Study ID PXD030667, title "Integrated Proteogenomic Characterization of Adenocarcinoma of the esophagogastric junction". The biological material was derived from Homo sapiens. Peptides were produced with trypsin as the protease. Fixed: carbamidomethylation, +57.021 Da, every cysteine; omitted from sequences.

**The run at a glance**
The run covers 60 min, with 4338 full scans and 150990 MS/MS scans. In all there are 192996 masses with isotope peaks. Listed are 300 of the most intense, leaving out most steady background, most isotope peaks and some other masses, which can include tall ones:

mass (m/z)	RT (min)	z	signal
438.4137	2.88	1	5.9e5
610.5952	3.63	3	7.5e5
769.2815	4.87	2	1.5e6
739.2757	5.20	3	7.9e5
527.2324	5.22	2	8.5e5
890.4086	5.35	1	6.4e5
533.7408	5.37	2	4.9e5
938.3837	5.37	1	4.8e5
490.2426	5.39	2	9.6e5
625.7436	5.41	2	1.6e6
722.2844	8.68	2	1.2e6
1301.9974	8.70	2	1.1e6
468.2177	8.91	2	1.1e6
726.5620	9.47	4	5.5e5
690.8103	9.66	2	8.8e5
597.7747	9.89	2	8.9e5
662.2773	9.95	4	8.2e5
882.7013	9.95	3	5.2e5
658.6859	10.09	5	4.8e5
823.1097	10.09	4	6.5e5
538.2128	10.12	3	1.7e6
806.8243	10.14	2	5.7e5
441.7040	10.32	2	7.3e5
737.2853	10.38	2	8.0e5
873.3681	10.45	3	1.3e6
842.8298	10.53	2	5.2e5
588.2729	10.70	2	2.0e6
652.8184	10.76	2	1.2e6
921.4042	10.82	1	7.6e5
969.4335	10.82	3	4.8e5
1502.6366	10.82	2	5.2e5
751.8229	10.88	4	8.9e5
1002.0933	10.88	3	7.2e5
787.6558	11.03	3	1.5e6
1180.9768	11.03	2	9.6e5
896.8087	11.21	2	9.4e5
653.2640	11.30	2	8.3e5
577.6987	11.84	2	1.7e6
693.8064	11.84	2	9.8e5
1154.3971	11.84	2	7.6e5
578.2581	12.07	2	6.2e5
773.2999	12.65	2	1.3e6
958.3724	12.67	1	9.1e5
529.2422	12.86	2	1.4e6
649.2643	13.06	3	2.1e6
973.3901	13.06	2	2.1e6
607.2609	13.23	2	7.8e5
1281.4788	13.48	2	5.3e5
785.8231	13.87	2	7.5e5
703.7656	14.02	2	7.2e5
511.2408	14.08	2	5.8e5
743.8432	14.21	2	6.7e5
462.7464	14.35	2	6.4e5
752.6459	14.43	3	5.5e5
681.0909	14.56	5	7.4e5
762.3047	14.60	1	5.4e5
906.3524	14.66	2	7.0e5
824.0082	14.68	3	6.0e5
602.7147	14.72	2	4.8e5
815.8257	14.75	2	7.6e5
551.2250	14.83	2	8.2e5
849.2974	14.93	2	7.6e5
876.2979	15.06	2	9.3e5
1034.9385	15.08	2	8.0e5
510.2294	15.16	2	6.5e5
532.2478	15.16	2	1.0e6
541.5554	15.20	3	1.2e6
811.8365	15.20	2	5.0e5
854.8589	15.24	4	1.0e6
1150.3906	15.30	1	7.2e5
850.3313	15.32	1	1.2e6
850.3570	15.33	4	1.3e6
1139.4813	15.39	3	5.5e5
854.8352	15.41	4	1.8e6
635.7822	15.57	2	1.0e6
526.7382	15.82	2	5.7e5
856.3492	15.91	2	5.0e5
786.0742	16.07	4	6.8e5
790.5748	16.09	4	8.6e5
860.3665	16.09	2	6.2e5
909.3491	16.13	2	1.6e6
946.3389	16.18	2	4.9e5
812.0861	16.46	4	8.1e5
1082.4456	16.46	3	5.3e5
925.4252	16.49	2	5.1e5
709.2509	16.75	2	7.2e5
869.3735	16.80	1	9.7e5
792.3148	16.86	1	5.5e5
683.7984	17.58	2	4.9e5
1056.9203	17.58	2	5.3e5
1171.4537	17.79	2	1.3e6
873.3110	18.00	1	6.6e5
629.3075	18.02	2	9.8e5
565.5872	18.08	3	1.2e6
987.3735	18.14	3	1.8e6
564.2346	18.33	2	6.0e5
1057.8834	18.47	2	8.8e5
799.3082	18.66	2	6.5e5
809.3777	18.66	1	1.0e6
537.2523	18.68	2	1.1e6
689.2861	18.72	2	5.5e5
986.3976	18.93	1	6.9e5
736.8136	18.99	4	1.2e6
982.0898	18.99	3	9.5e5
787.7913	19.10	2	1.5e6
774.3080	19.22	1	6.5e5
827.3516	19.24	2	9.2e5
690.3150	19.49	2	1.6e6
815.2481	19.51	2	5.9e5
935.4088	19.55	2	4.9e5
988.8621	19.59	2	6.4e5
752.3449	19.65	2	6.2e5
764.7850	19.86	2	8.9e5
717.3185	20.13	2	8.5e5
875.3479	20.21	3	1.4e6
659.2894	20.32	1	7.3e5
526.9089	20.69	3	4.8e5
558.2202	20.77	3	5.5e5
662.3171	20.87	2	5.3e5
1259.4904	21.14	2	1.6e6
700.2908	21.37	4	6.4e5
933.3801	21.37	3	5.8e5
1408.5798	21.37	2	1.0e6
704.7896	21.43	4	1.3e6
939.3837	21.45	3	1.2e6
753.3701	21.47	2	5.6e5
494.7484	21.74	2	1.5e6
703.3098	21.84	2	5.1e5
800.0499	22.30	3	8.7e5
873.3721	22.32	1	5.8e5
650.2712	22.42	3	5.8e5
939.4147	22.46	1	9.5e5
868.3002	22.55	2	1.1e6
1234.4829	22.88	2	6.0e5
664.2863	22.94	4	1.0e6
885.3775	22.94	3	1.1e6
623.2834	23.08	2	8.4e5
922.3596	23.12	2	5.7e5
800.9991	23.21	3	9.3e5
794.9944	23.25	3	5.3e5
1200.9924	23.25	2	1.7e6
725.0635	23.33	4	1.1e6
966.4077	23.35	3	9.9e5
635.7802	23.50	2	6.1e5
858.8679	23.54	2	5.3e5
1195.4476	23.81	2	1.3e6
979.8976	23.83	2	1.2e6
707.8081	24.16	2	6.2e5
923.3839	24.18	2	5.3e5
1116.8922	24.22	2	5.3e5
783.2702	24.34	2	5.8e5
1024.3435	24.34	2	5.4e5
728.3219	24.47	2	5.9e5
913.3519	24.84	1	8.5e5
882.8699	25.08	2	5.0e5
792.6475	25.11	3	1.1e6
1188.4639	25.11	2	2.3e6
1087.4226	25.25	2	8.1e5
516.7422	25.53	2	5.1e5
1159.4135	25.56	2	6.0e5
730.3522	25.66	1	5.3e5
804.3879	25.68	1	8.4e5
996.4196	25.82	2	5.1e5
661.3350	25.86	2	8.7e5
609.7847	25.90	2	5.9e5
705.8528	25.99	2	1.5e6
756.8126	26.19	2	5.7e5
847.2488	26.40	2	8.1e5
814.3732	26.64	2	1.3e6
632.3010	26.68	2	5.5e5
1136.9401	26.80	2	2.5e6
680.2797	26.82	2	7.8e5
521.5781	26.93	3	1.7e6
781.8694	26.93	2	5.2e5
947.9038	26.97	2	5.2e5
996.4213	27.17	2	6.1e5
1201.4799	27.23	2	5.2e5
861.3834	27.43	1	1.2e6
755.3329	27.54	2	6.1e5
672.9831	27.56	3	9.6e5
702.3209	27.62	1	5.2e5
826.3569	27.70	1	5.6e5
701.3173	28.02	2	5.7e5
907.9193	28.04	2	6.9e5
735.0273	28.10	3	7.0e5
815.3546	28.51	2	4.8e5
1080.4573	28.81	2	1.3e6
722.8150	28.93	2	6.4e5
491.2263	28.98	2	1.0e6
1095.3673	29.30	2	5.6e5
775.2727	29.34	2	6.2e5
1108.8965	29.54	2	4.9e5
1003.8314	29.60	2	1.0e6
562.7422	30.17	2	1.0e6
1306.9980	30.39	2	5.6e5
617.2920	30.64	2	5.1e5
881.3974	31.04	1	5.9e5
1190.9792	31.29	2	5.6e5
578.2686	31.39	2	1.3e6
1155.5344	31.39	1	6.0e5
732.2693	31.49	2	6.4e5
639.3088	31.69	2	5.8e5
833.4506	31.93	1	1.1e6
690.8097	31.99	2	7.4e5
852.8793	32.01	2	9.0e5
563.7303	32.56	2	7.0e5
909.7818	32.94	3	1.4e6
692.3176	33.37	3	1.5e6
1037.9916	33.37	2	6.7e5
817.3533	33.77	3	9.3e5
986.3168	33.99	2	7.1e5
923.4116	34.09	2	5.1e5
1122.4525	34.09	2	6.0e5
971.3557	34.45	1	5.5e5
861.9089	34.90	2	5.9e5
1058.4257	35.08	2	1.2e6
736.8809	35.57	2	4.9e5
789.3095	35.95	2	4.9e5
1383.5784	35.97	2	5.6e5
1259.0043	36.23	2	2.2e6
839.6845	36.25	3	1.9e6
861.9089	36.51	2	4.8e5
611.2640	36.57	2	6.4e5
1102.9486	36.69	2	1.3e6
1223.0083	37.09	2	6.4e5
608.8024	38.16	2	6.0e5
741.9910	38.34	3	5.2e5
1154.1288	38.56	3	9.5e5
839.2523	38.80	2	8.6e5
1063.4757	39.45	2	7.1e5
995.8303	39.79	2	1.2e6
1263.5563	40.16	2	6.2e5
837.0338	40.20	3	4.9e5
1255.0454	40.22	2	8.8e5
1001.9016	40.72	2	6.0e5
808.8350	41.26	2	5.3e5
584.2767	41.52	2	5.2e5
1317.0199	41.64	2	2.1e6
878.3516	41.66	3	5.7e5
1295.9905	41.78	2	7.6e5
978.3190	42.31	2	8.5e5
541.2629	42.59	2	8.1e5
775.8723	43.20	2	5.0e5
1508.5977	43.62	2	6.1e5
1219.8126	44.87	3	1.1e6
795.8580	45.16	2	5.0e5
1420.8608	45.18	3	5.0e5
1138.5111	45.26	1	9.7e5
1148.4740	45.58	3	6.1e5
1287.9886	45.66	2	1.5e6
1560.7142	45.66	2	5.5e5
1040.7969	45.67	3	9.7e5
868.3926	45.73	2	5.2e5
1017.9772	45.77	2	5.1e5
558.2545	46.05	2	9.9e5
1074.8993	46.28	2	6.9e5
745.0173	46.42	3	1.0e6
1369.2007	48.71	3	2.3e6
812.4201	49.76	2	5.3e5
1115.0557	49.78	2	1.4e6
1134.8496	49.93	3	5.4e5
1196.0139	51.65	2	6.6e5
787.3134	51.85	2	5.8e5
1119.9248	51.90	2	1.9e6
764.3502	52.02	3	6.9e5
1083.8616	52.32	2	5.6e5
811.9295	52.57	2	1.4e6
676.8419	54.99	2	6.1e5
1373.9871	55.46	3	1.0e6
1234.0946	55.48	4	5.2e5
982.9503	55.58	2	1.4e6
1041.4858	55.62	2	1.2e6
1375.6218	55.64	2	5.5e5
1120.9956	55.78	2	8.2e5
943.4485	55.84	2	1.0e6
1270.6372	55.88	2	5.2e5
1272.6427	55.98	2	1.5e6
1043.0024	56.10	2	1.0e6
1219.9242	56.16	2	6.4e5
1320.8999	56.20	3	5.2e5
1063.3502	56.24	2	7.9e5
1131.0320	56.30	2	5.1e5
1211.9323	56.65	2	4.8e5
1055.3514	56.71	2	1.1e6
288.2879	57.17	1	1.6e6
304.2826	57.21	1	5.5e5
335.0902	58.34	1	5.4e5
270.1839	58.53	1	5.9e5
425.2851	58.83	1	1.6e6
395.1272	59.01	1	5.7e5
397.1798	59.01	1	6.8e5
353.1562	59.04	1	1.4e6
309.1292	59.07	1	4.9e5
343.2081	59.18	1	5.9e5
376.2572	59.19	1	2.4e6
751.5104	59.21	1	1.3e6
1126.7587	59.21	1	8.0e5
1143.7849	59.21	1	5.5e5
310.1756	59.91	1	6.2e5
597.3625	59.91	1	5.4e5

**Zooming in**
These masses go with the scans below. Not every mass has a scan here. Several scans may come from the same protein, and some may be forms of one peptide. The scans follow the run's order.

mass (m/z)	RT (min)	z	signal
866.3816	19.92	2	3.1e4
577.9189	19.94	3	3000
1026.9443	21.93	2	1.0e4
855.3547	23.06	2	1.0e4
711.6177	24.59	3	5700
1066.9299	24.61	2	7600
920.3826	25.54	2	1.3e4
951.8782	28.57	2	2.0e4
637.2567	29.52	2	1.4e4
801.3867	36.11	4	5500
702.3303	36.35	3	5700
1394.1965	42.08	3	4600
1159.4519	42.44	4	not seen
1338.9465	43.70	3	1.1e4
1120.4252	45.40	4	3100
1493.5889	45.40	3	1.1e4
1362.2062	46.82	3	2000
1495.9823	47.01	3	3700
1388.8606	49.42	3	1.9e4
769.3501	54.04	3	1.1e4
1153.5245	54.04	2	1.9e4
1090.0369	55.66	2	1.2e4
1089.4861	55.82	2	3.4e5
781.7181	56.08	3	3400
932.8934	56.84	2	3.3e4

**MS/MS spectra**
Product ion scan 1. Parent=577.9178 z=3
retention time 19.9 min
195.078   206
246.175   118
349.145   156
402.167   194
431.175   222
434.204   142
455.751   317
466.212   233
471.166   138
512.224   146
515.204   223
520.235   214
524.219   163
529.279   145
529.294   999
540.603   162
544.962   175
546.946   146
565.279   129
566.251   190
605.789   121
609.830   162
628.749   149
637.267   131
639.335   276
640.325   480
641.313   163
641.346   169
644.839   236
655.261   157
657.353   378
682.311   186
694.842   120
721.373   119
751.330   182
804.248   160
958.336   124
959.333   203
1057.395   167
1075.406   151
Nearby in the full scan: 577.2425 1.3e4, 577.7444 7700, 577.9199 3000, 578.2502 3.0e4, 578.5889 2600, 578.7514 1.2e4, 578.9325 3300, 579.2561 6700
Labelled peaks: y5 at 529.29, y6 +Q at 657.35, y9++ +PGV at 455.75, y14++ at 751.33, b6 at 655.26, b10 at 1075.41, y6-H2O at 639.34, y6-NH3 at 640.33, b7-H2O at 804.25, b9-H2O at 958.34, b10-H2O at 1057.40
Possible identities:
#1 ETGTEHS(ph)PGVQPADVK (probable)
#2 ETGT(ph)EHSPGVQPADVK (unlikely)
From: Mth938 domain-containing protein (AAMDC, Q9H7C9)

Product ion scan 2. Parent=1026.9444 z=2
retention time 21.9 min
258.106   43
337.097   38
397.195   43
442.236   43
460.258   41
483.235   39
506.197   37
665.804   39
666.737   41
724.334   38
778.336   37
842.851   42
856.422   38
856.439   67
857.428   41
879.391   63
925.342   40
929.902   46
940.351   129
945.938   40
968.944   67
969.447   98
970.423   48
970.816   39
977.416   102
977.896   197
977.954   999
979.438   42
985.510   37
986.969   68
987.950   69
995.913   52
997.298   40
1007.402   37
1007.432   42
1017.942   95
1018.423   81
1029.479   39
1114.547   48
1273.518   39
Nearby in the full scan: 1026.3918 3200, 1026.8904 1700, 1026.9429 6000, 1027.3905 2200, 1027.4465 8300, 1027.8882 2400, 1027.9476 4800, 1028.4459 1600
Labelled peaks: y7 at 856.44, b9 at 940.35, b4-H3PO4 at 397.20, prec-H3PO4++ at 977.95, prec-H2O++ at 1017.94, prec-NH3++ at 1018.42, internal EQ at 258.11
Possible identities:
#1 GRNS(ph)ATSADEQPHIGNYR (possible)
#2 GRNSATS(ph)ADEQPHIGNYR (unlikely)
#3 GRNSAT(ph)SADEQPHIGNYR (unlikely)
From: Serine/threonine-protein kinase MARK2 (MARK2, Q7KZI7), if the peptide is right

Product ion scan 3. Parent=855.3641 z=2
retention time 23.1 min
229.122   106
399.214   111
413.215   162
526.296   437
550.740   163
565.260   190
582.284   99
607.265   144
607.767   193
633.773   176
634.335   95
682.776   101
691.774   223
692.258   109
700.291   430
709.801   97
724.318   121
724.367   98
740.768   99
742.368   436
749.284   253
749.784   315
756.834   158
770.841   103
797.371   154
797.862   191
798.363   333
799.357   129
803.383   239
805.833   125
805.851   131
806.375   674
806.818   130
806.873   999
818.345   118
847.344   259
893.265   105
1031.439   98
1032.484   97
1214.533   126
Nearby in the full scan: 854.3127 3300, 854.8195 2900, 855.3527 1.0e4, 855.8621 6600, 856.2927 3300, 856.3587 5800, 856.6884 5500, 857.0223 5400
Labelled peaks: y3 +HEK at 413.22, y4 +L at 526.30, y6 +SE at 742.37, y11++ at 691.77, y12++ +D at 749.28, y13++ +L at 805.83, y6-H2O at 724.37, y10-H3PO4++ at 607.27, y11-H2O++ at 682.78, y12-H3PO4++ at 700.29, y12-NH3++ at 740.77, y13-H3PO4++ at 756.83, b6-H3PO4 at 582.28, prec-H3PO4++ at 806.38, y10-H3PO4++ isotope at 607.77, y12++ isotope at 749.78, prec-H3PO4++ isotope at 806.87
Possible identities:
#1 VLDANS(ph)CQSELHEK (probable)
#2 VLDANSCQS(ph)ELHEK (unlikely)
From: Serine/threonine-protein kinase MARK2 (MARK2, Q7KZI7)

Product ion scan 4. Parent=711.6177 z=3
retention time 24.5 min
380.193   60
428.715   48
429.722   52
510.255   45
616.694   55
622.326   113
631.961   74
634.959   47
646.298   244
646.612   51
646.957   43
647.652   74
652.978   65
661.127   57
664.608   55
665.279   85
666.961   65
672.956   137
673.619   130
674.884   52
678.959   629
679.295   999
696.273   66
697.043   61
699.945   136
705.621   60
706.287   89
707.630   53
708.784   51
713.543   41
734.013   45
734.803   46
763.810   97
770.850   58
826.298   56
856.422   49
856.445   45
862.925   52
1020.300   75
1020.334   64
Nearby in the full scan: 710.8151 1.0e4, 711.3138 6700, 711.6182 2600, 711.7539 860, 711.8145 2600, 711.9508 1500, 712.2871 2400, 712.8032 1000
Labelled peaks: y5 at 622.33, y6++ +H at 380.19, y7 +P at 856.45, b9 at 1020.33, y14-H3PO4++ at 770.85, b14-H3PO4++ at 763.81, prec-H3PO4+++ at 678.96, prec-H2O+++ at 705.62, prec-H3PO4+++ isotope at 679.30
Possible identities:
#1 GRNS(ph)ATS(ph)ADEQPHIGNYR (possible)
#2 GRNS(ph)AT(ph)SADEQPHIGNYR (unlikely)
#3 GRNSAT(ph)S(ph)ADEQPHIGNYR (unlikely)
From: Serine/threonine-protein kinase MARK2 (MARK2, Q7KZI7)

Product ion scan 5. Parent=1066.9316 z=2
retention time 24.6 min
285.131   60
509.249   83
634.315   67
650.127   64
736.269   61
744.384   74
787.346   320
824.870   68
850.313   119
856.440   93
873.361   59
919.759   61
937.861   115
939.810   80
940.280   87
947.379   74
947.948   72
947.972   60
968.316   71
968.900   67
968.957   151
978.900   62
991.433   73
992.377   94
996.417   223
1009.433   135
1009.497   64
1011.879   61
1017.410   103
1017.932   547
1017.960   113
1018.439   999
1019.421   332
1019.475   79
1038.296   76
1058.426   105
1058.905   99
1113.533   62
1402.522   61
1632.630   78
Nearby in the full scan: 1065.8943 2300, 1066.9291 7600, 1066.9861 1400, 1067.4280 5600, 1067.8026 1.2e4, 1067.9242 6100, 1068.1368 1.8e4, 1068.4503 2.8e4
Labelled peaks: y4 at 509.25, y7 +PHI at 856.44, y9 +EQ at 1113.53, b7-H3PO4 at 736.27, prec-H3PO4++ at 1017.93, prec-NH3++ at 1058.43, prec-H3PO4++ isotope at 1018.44
Possible identities:
#1 GRNS(ph)ATS(ph)ADEQPHIGNYR (possible)
#2 GRNSAT(ph)S(ph)ADEQPHIGNYR (unlikely)
#3 GRNS(ph)AT(ph)SADEQPHIGNYR (unlikely)
From: Serine/threonine-protein kinase MARK2 (MARK2, Q7KZI7), if the peptide is right

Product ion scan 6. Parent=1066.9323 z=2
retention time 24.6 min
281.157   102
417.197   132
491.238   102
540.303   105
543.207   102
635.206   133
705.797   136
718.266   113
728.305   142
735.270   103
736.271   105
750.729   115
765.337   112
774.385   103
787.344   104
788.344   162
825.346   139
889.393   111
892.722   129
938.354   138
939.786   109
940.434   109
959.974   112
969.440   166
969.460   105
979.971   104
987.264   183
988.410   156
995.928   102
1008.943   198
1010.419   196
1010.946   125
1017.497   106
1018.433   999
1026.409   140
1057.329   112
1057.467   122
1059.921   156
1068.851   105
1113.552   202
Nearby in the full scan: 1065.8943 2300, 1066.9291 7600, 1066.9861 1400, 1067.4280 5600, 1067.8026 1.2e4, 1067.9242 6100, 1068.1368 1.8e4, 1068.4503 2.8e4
Labelled peaks: y9 at 1113.55, y4-H2O at 491.24, b7-H3PO4 at 736.27
Possible identities:
#1 GRNS(ph)ATS(ph)ADEQPHIGNYR (possible)
#2 GRNSAT(ph)S(ph)ADEQPHIGNYR (unlikely)
#3 GRNS(ph)AT(ph)SADEQPHIGNYR (unlikely)
From: Serine/threonine-protein kinase MARK2 (MARK2, Q7KZI7), if the peptide is right

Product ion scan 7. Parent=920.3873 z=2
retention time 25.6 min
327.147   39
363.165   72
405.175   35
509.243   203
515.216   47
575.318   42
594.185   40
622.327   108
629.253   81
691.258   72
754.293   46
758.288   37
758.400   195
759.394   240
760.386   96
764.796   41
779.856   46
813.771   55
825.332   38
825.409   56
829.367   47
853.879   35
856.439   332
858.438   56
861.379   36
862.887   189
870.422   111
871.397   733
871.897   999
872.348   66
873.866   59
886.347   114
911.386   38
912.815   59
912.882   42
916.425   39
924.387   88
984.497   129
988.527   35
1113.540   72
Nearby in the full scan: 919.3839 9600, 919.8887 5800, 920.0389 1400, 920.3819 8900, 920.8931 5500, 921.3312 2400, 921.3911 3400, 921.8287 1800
Labelled peaks: y4 at 509.24, y5 +I at 622.33, y6 +H at 759.39, y7 +P at 856.44, y8 +Q at 984.50, y9 +E at 1113.54, y14++ at 779.86, b6-H2O at 594.19, b7-H3PO4 at 629.25, b8-H3PO4 at 758.29, b9-H3PO4 at 886.35, prec-H3PO4++ at 871.40, prec-H2O++ at 911.39, prec-H3PO4++ isotope at 871.90
Possible identities:
#1 NS(ph)ATSADEQPHIGNYR (likely)
#2 NSATS(ph)ADEQPHIGNYR (unlikely)
#3 NSAT(ph)SADEQPHIGNYR (unlikely)
From: Serine/threonine-protein kinase MARK2 (MARK2, Q7KZI7)

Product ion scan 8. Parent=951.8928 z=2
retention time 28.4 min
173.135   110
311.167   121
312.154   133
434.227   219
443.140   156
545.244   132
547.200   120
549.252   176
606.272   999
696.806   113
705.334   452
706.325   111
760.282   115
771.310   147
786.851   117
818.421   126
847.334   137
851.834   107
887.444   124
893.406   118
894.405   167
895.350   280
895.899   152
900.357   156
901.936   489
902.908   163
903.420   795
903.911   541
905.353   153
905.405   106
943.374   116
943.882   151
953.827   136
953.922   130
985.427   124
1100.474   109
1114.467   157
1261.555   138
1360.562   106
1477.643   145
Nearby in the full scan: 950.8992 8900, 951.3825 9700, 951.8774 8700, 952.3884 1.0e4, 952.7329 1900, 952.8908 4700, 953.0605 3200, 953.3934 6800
Labelled peaks: y4 at 434.23, y5 +D at 549.25, y6 +G at 606.27, y7 +V at 705.33, y8 +I at 818.42, y9 +S(ph) at 985.43, y10 +E at 1114.47, y15++ at 851.83, y16++ +S at 895.35, y9-H3PO4 at 887.44, b3-H2O at 311.17, b3-NH3 at 312.15, b7-H2O at 771.31, b8-H2O at 900.36, b10-H3PO4 at 1100.47, prec-H3PO4++ at 902.91, prec-NH3++ at 943.37, prec-NH3++ isotope at 943.88
Possible identities:
#1 ISQSEDEES(ph)IVGDGETK (confident)
From: Stannin (SNN, O75324)

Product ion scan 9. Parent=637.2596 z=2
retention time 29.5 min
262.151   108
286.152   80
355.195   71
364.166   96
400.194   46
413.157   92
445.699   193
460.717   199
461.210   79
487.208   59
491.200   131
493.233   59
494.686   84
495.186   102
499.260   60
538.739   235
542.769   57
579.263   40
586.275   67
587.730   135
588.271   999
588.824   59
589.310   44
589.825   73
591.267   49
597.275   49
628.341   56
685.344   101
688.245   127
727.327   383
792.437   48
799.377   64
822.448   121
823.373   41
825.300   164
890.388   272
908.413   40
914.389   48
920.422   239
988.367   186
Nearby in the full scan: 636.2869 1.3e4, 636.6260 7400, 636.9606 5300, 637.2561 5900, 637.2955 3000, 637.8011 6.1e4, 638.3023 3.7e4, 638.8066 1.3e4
Labelled peaks: y2 +SR at 262.15, y5 +VCS(ph) at 688.25, y6 +H at 825.30, y6++ at 413.16, y7 +Y at 988.37, y7++ at 494.69, y8++ +W at 587.73, b2 +VW at 286.15, b4 +YH at 586.28, b5 +V at 685.34, y4-H3PO4 at 491.20, y6-H3PO4 at 727.33, y6-H3PO4++ at 364.17, y7-H3PO4 at 890.39, y7-H3PO4++ at 445.70, y8-H3PO4++ at 538.74, b7-H3PO4 at 914.39, prec-H3PO4++ at 588.27, internal YHV at 400.19, internal WYH at 487.21, y7++ isotope at 495.19
Possible identities:
#1 VWYHVCS(ph)SR (probable)
#2 VWYHVCSS(ph)R (unlikely)
From: ATP-dependent RNA helicase DDX1 (DDX1, Q92499)

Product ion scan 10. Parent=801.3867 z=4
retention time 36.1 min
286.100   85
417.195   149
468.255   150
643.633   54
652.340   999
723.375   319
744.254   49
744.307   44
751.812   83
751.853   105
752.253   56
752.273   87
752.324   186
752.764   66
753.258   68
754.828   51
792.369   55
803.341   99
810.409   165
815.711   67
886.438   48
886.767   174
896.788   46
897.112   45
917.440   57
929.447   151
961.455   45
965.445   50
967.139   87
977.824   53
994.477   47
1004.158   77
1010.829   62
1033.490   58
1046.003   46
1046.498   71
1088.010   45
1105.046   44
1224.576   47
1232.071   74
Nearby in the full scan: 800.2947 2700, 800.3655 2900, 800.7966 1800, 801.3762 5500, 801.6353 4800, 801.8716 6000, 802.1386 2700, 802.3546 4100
Labelled peaks: y4 at 468.26, y6 +PS at 652.34, y7 +A at 723.38, y8 +S at 810.41, y18+++ at 643.63, y25+++ at 886.44, y26+++ +E at 929.45, y27+++ +L at 967.14, b4 at 417.20, b19++ at 1046.00, b3-H2O at 286.10, b20-NH3++ at 1088.01, b23-NH3++ at 1232.07, b19++ isotope at 1046.50
Possible identities:
#1 SSELEGDTITLKPRPS(ph)ADLTNSSAPSPSHK (unlikely)
#2 SSELEGDTITLKPRPSADLTNS(ph)SAPSPSHK (unlikely)
#3 SSELEGDTIT(ph)LKPRPSADLTNSSAPSPSHK (unlikely)
#4 SSELEGDT(ph)ITLKPRPSADLTNSSAPSPSHK (unlikely)
From: Serine/threonine-protein kinase MARK2 (MARK2, Q7KZI7), if the peptide is right

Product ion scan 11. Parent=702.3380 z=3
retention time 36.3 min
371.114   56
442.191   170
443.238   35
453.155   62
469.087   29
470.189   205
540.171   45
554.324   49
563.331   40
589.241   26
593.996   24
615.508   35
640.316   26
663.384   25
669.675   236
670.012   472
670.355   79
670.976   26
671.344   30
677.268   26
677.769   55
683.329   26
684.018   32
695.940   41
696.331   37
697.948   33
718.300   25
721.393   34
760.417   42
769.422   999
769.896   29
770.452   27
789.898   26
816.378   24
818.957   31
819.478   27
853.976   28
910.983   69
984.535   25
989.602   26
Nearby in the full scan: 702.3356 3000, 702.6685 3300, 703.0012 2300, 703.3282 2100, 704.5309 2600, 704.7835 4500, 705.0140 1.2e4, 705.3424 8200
Labelled peaks: y5 at 554.32, y10++ at 563.33, y12++ +TV at 663.38, y14++ +PD at 769.42, y15++ +V at 818.96, y17+++ +DS(ph) at 640.32, y18+++ +E at 683.33, b4 at 469.09, b12++ at 677.27, y14-H2O++ at 760.42, y17-H3PO4++ at 910.98, b4-H3PO4 at 371.11, b5-H3PO4 at 470.19, prec-H3PO4+++ at 669.68, prec-H2O+++ at 696.33, prec-H3PO4+++ isotope at 670.01
Possible identities:
#1 GEDS(ph)VPDTVHHVVVPVNPK (probable)
From: ATP-dependent RNA helicase DDX1 (DDX1, Q92499)

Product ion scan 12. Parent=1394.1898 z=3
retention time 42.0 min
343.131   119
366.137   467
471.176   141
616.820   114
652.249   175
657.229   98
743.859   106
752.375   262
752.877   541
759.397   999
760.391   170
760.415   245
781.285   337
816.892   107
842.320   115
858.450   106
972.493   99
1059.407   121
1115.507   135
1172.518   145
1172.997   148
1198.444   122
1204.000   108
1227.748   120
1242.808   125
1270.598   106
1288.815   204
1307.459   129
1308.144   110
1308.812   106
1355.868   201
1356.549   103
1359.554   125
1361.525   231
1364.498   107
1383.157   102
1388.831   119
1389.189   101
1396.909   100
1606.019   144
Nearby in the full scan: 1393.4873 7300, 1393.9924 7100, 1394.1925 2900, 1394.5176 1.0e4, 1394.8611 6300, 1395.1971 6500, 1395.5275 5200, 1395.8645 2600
Labelled peaks: y7 at 759.40, y9 +NV at 972.49, y11++ +IM(ox) at 616.82, y14++ +PSS at 752.38, y15++ +E at 816.89, y22++ at 1172.52, b5 at 652.25, b6 +E at 781.29, y14-NH3++ at 743.86, b4-H2O at 471.18, prec-H3PO4+++ at 1361.53
Possible identities:
#1 EETEYEYS(ph)GS(ph)EEEDDSHGEEGEPSSIM(ox)NVPGESTLR (unlikely)
#2 EETEYEY(ph)SGS(ph)EEEDDSHGEEGEPSSIM(ox)NVPGESTLR (unlikely)
#3 EETEYEY(ph)S(ph)GSEEEDDSHGEEGEPSSIM(ox)NVPGESTLR (unlikely)
From: Misshapen-like kinase 1 (MINK1, Q8N4C8), if the peptide is right

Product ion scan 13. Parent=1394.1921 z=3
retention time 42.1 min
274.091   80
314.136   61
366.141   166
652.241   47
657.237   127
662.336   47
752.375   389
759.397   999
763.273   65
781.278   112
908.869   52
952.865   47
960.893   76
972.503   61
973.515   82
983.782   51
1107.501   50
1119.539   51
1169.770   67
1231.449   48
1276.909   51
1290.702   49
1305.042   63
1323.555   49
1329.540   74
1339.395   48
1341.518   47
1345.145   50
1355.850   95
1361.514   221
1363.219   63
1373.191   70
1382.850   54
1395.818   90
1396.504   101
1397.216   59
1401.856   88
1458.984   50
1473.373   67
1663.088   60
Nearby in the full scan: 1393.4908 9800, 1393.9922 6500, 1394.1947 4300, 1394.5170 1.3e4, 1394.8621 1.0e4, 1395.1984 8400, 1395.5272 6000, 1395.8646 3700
Labelled peaks: y6 at 662.34, y7 +P at 759.40, y9 +NV at 972.50, y10 +M(ox) at 1119.54, y14++ at 752.38, b5 at 652.24, b6 +E at 781.28, b22++ at 1339.40, b6-H2O at 763.27, prec-H3PO4+++ at 1361.51
Possible identities:
#1 EETEYEYS(ph)GSEEEDDS(ph)HGEEGEPSSIM(ox)NVPGESTLR (unlikely)
#2 EETEYEYSGS(ph)EEEDDS(ph)HGEEGEPSSIM(ox)NVPGESTLR (unlikely)
#3 EETEYEYS(ph)GS(ph)EEEDDSHGEEGEPSSIM(ox)NVPGESTLR (unlikely)
From: Misshapen-like kinase 1 (MINK1, Q8N4C8), if the peptide is right

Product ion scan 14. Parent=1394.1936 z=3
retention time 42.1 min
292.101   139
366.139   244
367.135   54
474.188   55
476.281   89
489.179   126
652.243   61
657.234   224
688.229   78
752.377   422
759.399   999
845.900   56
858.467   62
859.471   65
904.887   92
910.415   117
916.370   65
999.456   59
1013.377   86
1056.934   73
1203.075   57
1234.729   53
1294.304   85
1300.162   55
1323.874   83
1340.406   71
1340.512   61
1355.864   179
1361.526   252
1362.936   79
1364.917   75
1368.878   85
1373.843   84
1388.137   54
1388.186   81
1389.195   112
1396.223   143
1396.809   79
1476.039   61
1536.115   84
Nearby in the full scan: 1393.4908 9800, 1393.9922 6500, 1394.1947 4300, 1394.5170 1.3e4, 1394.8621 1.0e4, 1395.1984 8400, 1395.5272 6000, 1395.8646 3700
Labelled peaks: y4 at 476.28, y7 +PGE at 759.40, y8 +V at 858.47, y14++ at 752.38, b4 at 489.18, b5 +Y at 652.24, b8-H2O at 1013.38, prec-H3PO4+++ at 1361.53, prec-H2O+++ at 1388.19, y8 isotope at 859.47
Possible identities:
#1 EETEYEYSGS(ph)EEEDDS(ph)HGEEGEPSSIM(ox)NVPGESTLR (unlikely)
#2 EETEYEYS(ph)GSEEEDDS(ph)HGEEGEPSSIM(ox)NVPGESTLR (unlikely)
#3 EETEYEYS(ph)GS(ph)EEEDDSHGEEGEPSSIM(ox)NVPGESTLR (unlikely)
From: Misshapen-like kinase 1 (MINK1, Q8N4C8), if the peptide is right

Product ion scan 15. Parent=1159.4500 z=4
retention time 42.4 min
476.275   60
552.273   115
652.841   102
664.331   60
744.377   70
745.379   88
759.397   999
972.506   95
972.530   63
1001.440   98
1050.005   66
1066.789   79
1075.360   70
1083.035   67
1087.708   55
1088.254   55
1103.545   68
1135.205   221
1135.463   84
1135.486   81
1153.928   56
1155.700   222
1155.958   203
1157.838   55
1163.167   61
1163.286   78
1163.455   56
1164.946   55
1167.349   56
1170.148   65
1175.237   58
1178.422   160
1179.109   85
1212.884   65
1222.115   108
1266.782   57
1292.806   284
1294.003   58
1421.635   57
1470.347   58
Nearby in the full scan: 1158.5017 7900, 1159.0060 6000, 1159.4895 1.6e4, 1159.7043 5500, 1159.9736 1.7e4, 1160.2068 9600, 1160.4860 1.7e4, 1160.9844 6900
Labelled peaks: -
Possible identities: unknown

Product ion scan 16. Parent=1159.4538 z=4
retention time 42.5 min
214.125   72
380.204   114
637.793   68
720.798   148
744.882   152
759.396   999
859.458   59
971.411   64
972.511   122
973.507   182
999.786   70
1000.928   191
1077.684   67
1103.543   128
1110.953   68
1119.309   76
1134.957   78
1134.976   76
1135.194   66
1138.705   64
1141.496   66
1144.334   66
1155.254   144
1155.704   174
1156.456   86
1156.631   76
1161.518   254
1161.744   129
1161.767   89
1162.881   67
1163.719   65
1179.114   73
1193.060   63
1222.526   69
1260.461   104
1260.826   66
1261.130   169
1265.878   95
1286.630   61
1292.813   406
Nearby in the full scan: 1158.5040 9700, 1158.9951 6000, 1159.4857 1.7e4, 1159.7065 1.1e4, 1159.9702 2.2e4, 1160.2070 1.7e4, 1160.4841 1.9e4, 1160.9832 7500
Labelled peaks: -
Possible identities: no confident match

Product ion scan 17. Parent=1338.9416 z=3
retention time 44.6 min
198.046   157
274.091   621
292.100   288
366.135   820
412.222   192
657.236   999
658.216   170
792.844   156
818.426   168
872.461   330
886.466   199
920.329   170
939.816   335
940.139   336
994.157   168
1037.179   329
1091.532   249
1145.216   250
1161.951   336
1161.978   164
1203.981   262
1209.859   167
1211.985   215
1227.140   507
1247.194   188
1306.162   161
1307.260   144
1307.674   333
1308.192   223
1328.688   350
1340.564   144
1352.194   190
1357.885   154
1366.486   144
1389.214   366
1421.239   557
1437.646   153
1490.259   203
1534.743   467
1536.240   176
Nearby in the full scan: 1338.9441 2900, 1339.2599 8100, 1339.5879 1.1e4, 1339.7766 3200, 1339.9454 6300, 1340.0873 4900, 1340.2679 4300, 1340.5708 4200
Labelled peaks: -
Possible identities: no reliable match

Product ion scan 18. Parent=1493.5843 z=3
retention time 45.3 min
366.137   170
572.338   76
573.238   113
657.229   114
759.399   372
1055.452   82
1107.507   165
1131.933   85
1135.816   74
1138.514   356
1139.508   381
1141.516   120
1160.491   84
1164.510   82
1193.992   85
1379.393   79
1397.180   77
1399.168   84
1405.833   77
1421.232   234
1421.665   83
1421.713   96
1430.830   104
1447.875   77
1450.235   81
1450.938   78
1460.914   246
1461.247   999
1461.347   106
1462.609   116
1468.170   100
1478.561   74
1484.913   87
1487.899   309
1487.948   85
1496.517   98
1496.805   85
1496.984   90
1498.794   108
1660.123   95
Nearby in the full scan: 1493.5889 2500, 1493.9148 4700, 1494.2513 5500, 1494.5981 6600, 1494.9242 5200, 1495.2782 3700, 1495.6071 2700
Labelled peaks: -
Possible identities: unknown

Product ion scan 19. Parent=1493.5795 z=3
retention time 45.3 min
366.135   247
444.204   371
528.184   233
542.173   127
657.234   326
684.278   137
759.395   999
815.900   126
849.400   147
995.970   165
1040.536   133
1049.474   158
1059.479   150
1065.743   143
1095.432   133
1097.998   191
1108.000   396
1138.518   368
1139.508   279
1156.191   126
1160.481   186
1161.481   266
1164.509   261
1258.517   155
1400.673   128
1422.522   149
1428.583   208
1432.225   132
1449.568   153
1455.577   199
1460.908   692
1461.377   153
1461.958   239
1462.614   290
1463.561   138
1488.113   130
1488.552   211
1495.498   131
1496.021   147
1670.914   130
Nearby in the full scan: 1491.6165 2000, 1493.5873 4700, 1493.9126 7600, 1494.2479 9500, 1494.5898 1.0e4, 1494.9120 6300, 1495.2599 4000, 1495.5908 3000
Labelled peaks: y7 at 759.40, y26++ at 1455.58, b4 at 444.20, b9 at 1095.43, b10 +Y at 1258.52, y21-H3PO4++ at 1098.00, b26-H2O++ at 1496.02, prec-H3PO4+++ at 1460.91
Possible identities:
#1 GEKEETEYEYSGS(ph)EEEDDSHGEEGEPSS(ph)IMNVPGESTLR (unlikely)
#2 GEKEETEYEYS(ph)GSEEEDDSHGEEGEPSS(ph)IMNVPGESTLR (unlikely)
#3 GEKEETEYEYSGSEEEDDSHGEEGEPS(ph)S(ph)IMNVPGESTLR (unlikely)
#4 GEKEETEYEYSGSEEEDDS(ph)HGEEGEPSS(ph)IMNVPGESTLR (unlikely)
From: Misshapen-like kinase 1 (MINK1, Q8N4C8), if the peptide is right

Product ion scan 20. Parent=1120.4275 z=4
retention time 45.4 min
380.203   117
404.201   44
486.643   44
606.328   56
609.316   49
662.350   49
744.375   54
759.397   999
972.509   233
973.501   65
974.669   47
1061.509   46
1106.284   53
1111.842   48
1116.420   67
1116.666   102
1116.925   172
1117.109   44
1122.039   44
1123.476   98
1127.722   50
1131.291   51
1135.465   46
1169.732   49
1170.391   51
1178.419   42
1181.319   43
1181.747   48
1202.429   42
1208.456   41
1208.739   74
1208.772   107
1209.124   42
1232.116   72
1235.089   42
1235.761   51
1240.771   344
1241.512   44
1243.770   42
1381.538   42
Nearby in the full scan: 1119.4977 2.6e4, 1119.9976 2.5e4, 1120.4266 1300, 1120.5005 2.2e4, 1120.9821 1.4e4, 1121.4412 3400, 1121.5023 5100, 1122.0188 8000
Labelled peaks: -
Possible identities: unknown

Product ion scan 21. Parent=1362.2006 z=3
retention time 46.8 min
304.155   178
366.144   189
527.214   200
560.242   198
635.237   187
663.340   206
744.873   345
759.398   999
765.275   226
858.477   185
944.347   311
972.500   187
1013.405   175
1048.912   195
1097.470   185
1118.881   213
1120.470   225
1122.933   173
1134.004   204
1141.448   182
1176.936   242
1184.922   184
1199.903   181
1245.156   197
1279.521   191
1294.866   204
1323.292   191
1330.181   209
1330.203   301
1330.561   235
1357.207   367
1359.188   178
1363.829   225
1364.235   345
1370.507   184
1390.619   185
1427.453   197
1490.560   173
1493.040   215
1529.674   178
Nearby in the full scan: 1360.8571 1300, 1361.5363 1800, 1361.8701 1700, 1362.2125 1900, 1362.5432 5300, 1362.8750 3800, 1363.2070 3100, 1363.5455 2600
Labelled peaks: y7 at 759.40, y8 +V at 858.48, y9 +N at 972.50, b7 at 944.35, y27-NH3++ at 1490.56
Possible identities:
#1 EETEYEYSGSEEEDDSHGEEGEPSS(ph)IMNVPGESTLR (unlikely)
#2 EETEYEYSGSEEEDDSHGEEGEPS(ph)SIMNVPGESTLR (unlikely)
#3 EETEYEYSGSEEEDDS(ph)HGEEGEPSSIMNVPGESTLR (unlikely)
#4 EETEYEYSGS(ph)EEEDDSHGEEGEPSSIMNVPGESTLR (unlikely)
From: Misshapen-like kinase 1 (MINK1, Q8N4C8), if the peptide is right

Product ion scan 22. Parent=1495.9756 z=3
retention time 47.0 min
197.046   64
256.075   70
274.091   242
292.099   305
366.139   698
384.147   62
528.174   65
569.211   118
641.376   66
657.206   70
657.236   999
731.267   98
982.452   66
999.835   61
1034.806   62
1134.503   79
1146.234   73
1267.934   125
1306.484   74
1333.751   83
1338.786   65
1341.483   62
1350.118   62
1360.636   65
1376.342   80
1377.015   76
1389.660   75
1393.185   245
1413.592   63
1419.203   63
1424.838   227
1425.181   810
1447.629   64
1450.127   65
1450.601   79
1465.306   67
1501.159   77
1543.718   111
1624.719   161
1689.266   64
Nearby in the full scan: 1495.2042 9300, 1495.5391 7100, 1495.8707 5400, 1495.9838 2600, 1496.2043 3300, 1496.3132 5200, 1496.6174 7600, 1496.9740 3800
Labelled peaks: -
Possible identities: unassigned

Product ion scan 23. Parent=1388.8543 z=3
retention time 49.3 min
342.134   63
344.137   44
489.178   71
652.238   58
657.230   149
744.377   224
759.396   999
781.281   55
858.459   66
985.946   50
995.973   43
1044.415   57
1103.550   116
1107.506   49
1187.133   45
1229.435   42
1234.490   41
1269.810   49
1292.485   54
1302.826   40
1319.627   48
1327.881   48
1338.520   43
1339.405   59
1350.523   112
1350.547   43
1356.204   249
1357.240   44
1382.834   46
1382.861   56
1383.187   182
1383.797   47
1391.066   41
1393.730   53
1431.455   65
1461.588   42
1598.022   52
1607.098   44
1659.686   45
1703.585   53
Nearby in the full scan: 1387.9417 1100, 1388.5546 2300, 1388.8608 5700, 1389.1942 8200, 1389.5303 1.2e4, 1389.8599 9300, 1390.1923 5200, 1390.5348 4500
Labelled peaks: y7 at 759.40, y8 +V at 858.46, y10 +MN at 1103.55, y14++ at 744.38, y25++ at 1391.07, y34+++ at 1302.83, b4 at 489.18, b5 +Y at 652.24, b6 +E at 781.28, b22++ at 1339.41, b24++ +PS at 1431.46, b29++ at 1703.59, y19-H2O++ at 985.95, b3-H2O at 342.13, prec-H3PO4+++ at 1356.20, prec-H2O+++ at 1382.86, prec-NH3+++ at 1383.19
Possible identities:
#1 EETEYEYS(ph)GSEEEDDS(ph)HGEEGEPSSIMNVPGESTLR (unlikely)
#2 EETEYEYSGS(ph)EEEDDS(ph)HGEEGEPSSIMNVPGESTLR (unlikely)
#3 EETEYEYS(ph)GS(ph)EEEDDSHGEEGEPSSIMNVPGESTLR (unlikely)
#4 EETEYEY(ph)SGSEEEDDS(ph)HGEEGEPSSIMNVPGESTLR (unlikely)
From: Misshapen-like kinase 1 (MINK1, Q8N4C8), if the peptide is right

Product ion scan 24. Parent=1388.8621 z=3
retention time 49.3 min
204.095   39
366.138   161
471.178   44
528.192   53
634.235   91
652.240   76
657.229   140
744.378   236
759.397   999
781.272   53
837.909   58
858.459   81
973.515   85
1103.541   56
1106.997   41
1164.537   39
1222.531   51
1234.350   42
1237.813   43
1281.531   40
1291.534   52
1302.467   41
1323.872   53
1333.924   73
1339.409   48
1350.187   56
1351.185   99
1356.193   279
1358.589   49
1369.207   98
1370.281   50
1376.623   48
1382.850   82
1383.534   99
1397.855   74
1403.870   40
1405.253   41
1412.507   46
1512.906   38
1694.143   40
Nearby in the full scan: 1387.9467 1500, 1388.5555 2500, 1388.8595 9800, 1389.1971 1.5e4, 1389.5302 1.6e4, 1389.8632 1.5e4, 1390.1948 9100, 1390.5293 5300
Labelled peaks: y7 at 759.40, y8 +V at 858.46, y10 +MN at 1103.54, y14++ at 744.38, y21++ at 1107.00, y22++ +D at 1164.54, b5 at 652.24, b6 +E at 781.27, b22++ at 1339.41, b4-H2O at 471.18, b5-H2O at 634.24, prec-H3PO4+++ at 1356.19, prec-H2O+++ at 1382.85
Possible identities:
#1 EETEYEYS(ph)GS(ph)EEEDDSHGEEGEPSSIMNVPGESTLR (unlikely)
#2 EETEYEY(ph)SGS(ph)EEEDDSHGEEGEPSSIMNVPGESTLR (unlikely)
#3 EETEYEY(ph)S(ph)GSEEEDDSHGEEGEPSSIMNVPGESTLR (unlikely)
From: Misshapen-like kinase 1 (MINK1, Q8N4C8), if the peptide is right

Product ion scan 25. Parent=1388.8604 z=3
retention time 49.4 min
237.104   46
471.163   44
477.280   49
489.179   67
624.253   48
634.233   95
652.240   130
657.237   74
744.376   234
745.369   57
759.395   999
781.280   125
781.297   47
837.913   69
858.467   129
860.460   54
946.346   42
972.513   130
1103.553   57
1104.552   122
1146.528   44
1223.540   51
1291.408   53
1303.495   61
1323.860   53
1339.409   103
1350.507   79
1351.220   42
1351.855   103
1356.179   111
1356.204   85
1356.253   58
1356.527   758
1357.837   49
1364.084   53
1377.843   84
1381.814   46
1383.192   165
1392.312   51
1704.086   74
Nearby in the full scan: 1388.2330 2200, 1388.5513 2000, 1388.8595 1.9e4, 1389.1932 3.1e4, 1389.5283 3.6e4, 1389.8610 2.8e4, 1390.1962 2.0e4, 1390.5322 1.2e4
Labelled peaks: y7 at 759.40, y8 +V at 858.47, y9 +N at 972.51, y10 +M at 1103.55, y14++ at 744.38, b4 at 489.18, b5 +Y at 652.24, b6 +E at 781.30, b22++ at 1339.41, b4-H2O at 471.16, b5-H2O at 634.23, a5 at 624.25, prec-H3PO4+++ at 1356.20, prec-NH3+++ at 1383.19
Possible identities:
#1 EETEYEYS(ph)GSEEEDDS(ph)HGEEGEPSSIMNVPGESTLR (unlikely)
#2 EETEYEYSGS(ph)EEEDDS(ph)HGEEGEPSSIMNVPGESTLR (unlikely)
#3 EETEYEYS(ph)GS(ph)EEEDDSHGEEGEPSSIMNVPGESTLR (unlikely)
From: Misshapen-like kinase 1 (MINK1, Q8N4C8), if the peptide is right

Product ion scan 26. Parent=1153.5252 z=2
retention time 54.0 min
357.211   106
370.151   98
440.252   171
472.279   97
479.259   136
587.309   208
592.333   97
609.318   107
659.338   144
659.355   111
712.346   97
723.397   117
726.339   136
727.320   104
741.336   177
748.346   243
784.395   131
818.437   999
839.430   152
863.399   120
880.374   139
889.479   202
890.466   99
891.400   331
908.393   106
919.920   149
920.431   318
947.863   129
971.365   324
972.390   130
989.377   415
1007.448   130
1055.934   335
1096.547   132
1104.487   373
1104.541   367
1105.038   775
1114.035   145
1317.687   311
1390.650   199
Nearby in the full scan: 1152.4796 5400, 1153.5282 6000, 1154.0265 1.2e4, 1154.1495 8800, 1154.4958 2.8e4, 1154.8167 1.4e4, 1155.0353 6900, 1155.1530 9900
Labelled peaks: y4 at 479.26, y7 +PEL at 818.44, y8 +A at 889.48, y12 at 1317.69, y12++ at 659.34, b3 +KLD at 357.21, b8 at 989.38, b4-H2O at 440.25, b5-H2O at 587.31, b8-H3PO4 at 891.40, b8-H2O at 971.37, b13-H3PO4 at 1390.65, prec-H3PO4++ at 1104.54, prec-H3PO4++ isotope at 1105.04
Possible identities:
#1 KLDTFCGS(ph)PPYAAPELFQGK (likely)
#2 KLDT(ph)FCGSPPYAAPELFQGK (unlikely)
From: Serine/threonine-protein kinase MARK2 (MARK2, Q7KZI7) (or a close relative)

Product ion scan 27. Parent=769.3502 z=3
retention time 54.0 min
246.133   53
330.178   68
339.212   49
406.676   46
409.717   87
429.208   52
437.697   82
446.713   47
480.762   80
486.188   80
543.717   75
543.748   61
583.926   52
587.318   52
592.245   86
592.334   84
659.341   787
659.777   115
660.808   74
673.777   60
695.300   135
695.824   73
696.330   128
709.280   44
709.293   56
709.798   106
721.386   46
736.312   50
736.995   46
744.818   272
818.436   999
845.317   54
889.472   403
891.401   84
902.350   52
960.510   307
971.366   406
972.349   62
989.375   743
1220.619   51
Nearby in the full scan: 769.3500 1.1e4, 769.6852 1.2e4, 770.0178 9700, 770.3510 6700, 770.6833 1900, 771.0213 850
Labelled peaks: y5 at 592.33, y6 +E at 721.39, y7 +P at 818.44, y7++ at 409.72, y8 +A at 889.47, y9 +A at 960.51, y9++ at 480.76, y11 +PY at 1220.62, y12++ +P at 659.34, b6 at 845.32, b7 +G at 902.35, b8 +S at 989.38, b9++ +P at 543.72, b10++ +P at 592.25, b11++ +Y at 673.78, b12++ +A at 709.29, b13++ +A at 744.82, b5-H3PO4 at 587.32, b8-H3PO4 at 891.40, b8-H2O at 971.37, b8-NH3 at 972.35, b8-H2O++ at 486.19, b13-H3PO4++ at 695.82, b13-NH3++ at 736.31, internal PPYA at 429.21
Possible identities:
#1 KLDT(ph)FCGSPPYAAPELFQGK (confident)
From: Serine/threonine-protein kinase MARK2 (MARK2, Q7KZI7) (or a close relative)

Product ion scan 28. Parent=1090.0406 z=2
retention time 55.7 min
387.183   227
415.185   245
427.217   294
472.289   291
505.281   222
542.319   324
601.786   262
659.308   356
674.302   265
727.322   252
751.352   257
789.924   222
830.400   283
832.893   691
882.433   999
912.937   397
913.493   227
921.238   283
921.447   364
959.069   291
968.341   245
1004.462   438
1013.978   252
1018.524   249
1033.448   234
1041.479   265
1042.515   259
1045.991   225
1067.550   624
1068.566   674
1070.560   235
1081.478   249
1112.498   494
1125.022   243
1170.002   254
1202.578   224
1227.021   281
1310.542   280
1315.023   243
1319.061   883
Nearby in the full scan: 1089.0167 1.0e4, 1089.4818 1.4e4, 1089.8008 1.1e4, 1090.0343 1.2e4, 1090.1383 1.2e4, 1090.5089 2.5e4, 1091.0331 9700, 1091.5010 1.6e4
Labelled peaks: -
Possible identities: not identified

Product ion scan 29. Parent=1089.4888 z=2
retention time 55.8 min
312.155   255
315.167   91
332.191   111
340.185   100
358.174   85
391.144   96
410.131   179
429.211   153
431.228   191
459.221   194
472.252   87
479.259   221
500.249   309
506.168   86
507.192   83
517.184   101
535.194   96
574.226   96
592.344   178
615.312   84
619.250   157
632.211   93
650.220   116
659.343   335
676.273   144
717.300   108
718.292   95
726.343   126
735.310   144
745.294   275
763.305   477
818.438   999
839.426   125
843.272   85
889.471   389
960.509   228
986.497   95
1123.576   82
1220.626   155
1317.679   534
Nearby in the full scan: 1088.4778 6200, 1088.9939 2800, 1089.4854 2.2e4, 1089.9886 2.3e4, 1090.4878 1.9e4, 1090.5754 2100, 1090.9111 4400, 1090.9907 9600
Compared with scan 27, this peptide measures about 128.07 Da lighter. The peaks in common include scan 27's y5, y7, y8, y9, y11 and y12++.
Labelled peaks: y3 +QGK at 332.19, y4 +F at 479.26, y5 +L at 592.34, y7 +PE at 818.44, y8 +A at 889.47, y9 +A at 960.51, y10 +Y at 1123.58, y11 +P at 1220.63, y12 +P at 1317.68, y12++ at 659.34, b3 +LDT(ph) at 410.13, y3-NH3 at 315.17, b3-H3PO4 at 312.16, b4-H3PO4 at 459.22, b5-H3PO4 at 619.25, b6-H3PO4 at 676.27, b7-H3PO4 at 763.31, b7-H2O at 843.27, internal PEL at 340.19, internal PPY at 358.17, internal PPYA at 429.21, internal PPYAA at 500.25, internal PELFQ at 615.31
Possible identities:
#1 LDT(ph)FCGSPPYAAPELFQGK (likely)
#2 LDTFCGS(ph)PPYAAPELFQGK (unlikely)
From: Serine/threonine-protein kinase MARK2 (MARK2, Q7KZI7) (or a close relative)

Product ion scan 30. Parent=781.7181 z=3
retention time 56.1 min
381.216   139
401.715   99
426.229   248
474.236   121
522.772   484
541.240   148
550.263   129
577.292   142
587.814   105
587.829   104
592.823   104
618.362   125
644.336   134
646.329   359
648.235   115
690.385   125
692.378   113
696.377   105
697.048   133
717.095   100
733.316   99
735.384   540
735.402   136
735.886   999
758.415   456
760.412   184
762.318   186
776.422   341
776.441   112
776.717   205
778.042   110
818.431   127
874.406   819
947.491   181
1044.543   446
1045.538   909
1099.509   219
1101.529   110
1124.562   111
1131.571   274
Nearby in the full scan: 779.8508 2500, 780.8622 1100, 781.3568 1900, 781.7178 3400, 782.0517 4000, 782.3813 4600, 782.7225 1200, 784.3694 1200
Labelled peaks: y5 at 577.29, y6 +L at 690.39, y7 +Q at 818.43, y8 +E at 947.49, y9 +P at 1044.54, y9++ at 522.77, y10 +S at 1131.57, y13++ +PQL at 735.38, b6 at 648.24, b8 +IL at 874.41, b10 +PQ at 1099.51, b6-H3PO4 at 550.26, b8-H3PO4 at 776.42
Possible identities:
#1 ASS(ph)PPQILPQLSPEQLGMIEK (likely)
#2 AS(ph)SPPQILPQLSPEQLGMIEK (unlikely)
From: Oxysterols receptor LXR-alpha (NR1H3, Q13133)

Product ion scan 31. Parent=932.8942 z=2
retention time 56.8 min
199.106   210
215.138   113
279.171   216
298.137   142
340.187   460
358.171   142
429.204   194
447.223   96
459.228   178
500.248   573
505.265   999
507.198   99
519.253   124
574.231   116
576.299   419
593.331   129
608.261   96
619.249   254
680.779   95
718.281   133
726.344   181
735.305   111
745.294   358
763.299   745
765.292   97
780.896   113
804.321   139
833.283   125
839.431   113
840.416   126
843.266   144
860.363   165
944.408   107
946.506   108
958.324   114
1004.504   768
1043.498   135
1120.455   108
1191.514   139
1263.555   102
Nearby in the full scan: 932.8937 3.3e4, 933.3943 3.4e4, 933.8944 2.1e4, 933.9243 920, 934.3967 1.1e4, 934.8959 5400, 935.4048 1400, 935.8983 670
Labelled peaks: y2 +LF at 279.17, y4 +PE at 505.27, y5 +A at 576.30, y9 at 1004.50, b8 at 958.32, b4-H3PO4 at 459.23, b5-H3PO4 at 619.25, b7-H3PO4 at 763.30, b7-H2O at 843.27, b8-H3PO4 at 860.36, b10-H3PO4 at 1120.46, b11-H3PO4 at 1191.51, internal APE at 298.14, internal PEL at 340.19, internal PPYAA at 500.25
Possible identities:
#1 LDT(ph)FCGSPPYAAPELF (possible)
#2 LDTFCGS(ph)PPYAAPELF (possible)
From: Serine/threonine-protein kinase MARK2 (MARK2, Q7KZI7) (or a close relative)

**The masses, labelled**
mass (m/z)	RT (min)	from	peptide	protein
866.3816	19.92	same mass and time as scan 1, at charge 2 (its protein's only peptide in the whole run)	ETGTEHS(ph)PGVQPADVK (site uncertain)	AAMDC (rests on one peptide)
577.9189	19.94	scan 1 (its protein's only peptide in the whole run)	ETGTEHS(ph)PGVQPADVK (site uncertain)	AAMDC (rests on one peptide)
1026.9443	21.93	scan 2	GRNS(ph)ATSADEQPHIGNYR (only a guess)	MARK2, if the peptide is right
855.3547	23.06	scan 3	VLDANS(ph)CQSELHEK (site uncertain)	MARK2
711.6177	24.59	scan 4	GRNS(ph)ATS(ph)ADEQPHIGNYR (site uncertain)	MARK2
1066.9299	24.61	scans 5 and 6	GRNS(ph)ATS(ph)ADEQPHIGNYR (only a guess)	MARK2, if the peptide is right
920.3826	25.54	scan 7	NS(ph)ATSADEQPHIGNYR (site uncertain)	MARK2
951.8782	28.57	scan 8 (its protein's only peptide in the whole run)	ISQSEDEES(ph)IVGDGETK	SNN (rests on one peptide)
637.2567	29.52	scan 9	VWYHVCS(ph)SR (site uncertain)	DDX1
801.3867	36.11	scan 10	SSELEGDTITLKPRPS(ph)ADLTNSSAPSPSHK (only a guess)	MARK2, if the peptide is right
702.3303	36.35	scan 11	GEDS(ph)VPDTVHHVVVPVNPK	DDX1
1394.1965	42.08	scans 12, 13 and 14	EETEYEYS(ph)GS(ph)EEEDDSHGEEGEPSSIM(ox)NVPGESTLR (only a guess)	MINK1, if the peptide is right
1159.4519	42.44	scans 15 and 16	unknown	-
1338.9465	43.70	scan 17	unknown	-
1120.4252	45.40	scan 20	unknown	-
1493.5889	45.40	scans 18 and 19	GEKEETEYEYSGS(ph)EEEDDSHGEEGEPSS(ph)IMNVPGESTLR (only a guess)	MINK1, if the peptide is right
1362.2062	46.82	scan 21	EETEYEYSGSEEEDDSHGEEGEPSS(ph)IMNVPGESTLR (only a guess)	MINK1, if the peptide is right
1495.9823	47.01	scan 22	unknown	-
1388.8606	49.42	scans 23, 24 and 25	EETEYEYS(ph)GSEEEDDS(ph)HGEEGEPSSIMNVPGESTLR (only a guess)	MINK1, if the peptide is right
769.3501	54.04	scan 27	KLDT(ph)FCGSPPYAAPELFQGK	MARK2 (or a close relative)
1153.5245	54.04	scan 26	KLDTFCGS(ph)PPYAAPELFQGK (site uncertain)	MARK2 (or a close relative)
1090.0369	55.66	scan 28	unknown	-
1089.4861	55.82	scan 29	LDT(ph)FCGSPPYAAPELFQGK (site uncertain)	MARK2 (or a close relative)
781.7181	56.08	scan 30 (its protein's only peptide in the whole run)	ASS(ph)PPQILPQLSPEQLGMIEK (site uncertain)	NR1H3 (rests on one peptide)
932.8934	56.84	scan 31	LDT(ph)FCGSPPYAAPELF (site uncertain)	MARK2 (or a close relative)

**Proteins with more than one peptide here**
- Scans 3, 4, 7, 26, 27, 29 and 31: 6 peptides of Serine/threonine-protein kinase MARK2 (MARK2, Q7KZI7). These scans cover residues 37-54, 205-224 and 717-730 of its 788 residues. 3 of the peptides could also come from a close relative. Scans 2, 5, 6 and 10 may belong here too.
- Scans 9 and 11: 2 peptides of ATP-dependent RNA helicase DDX1 (DDX1, Q92499). These scans cover residues 433-451 and 626-634 of its 740 residues.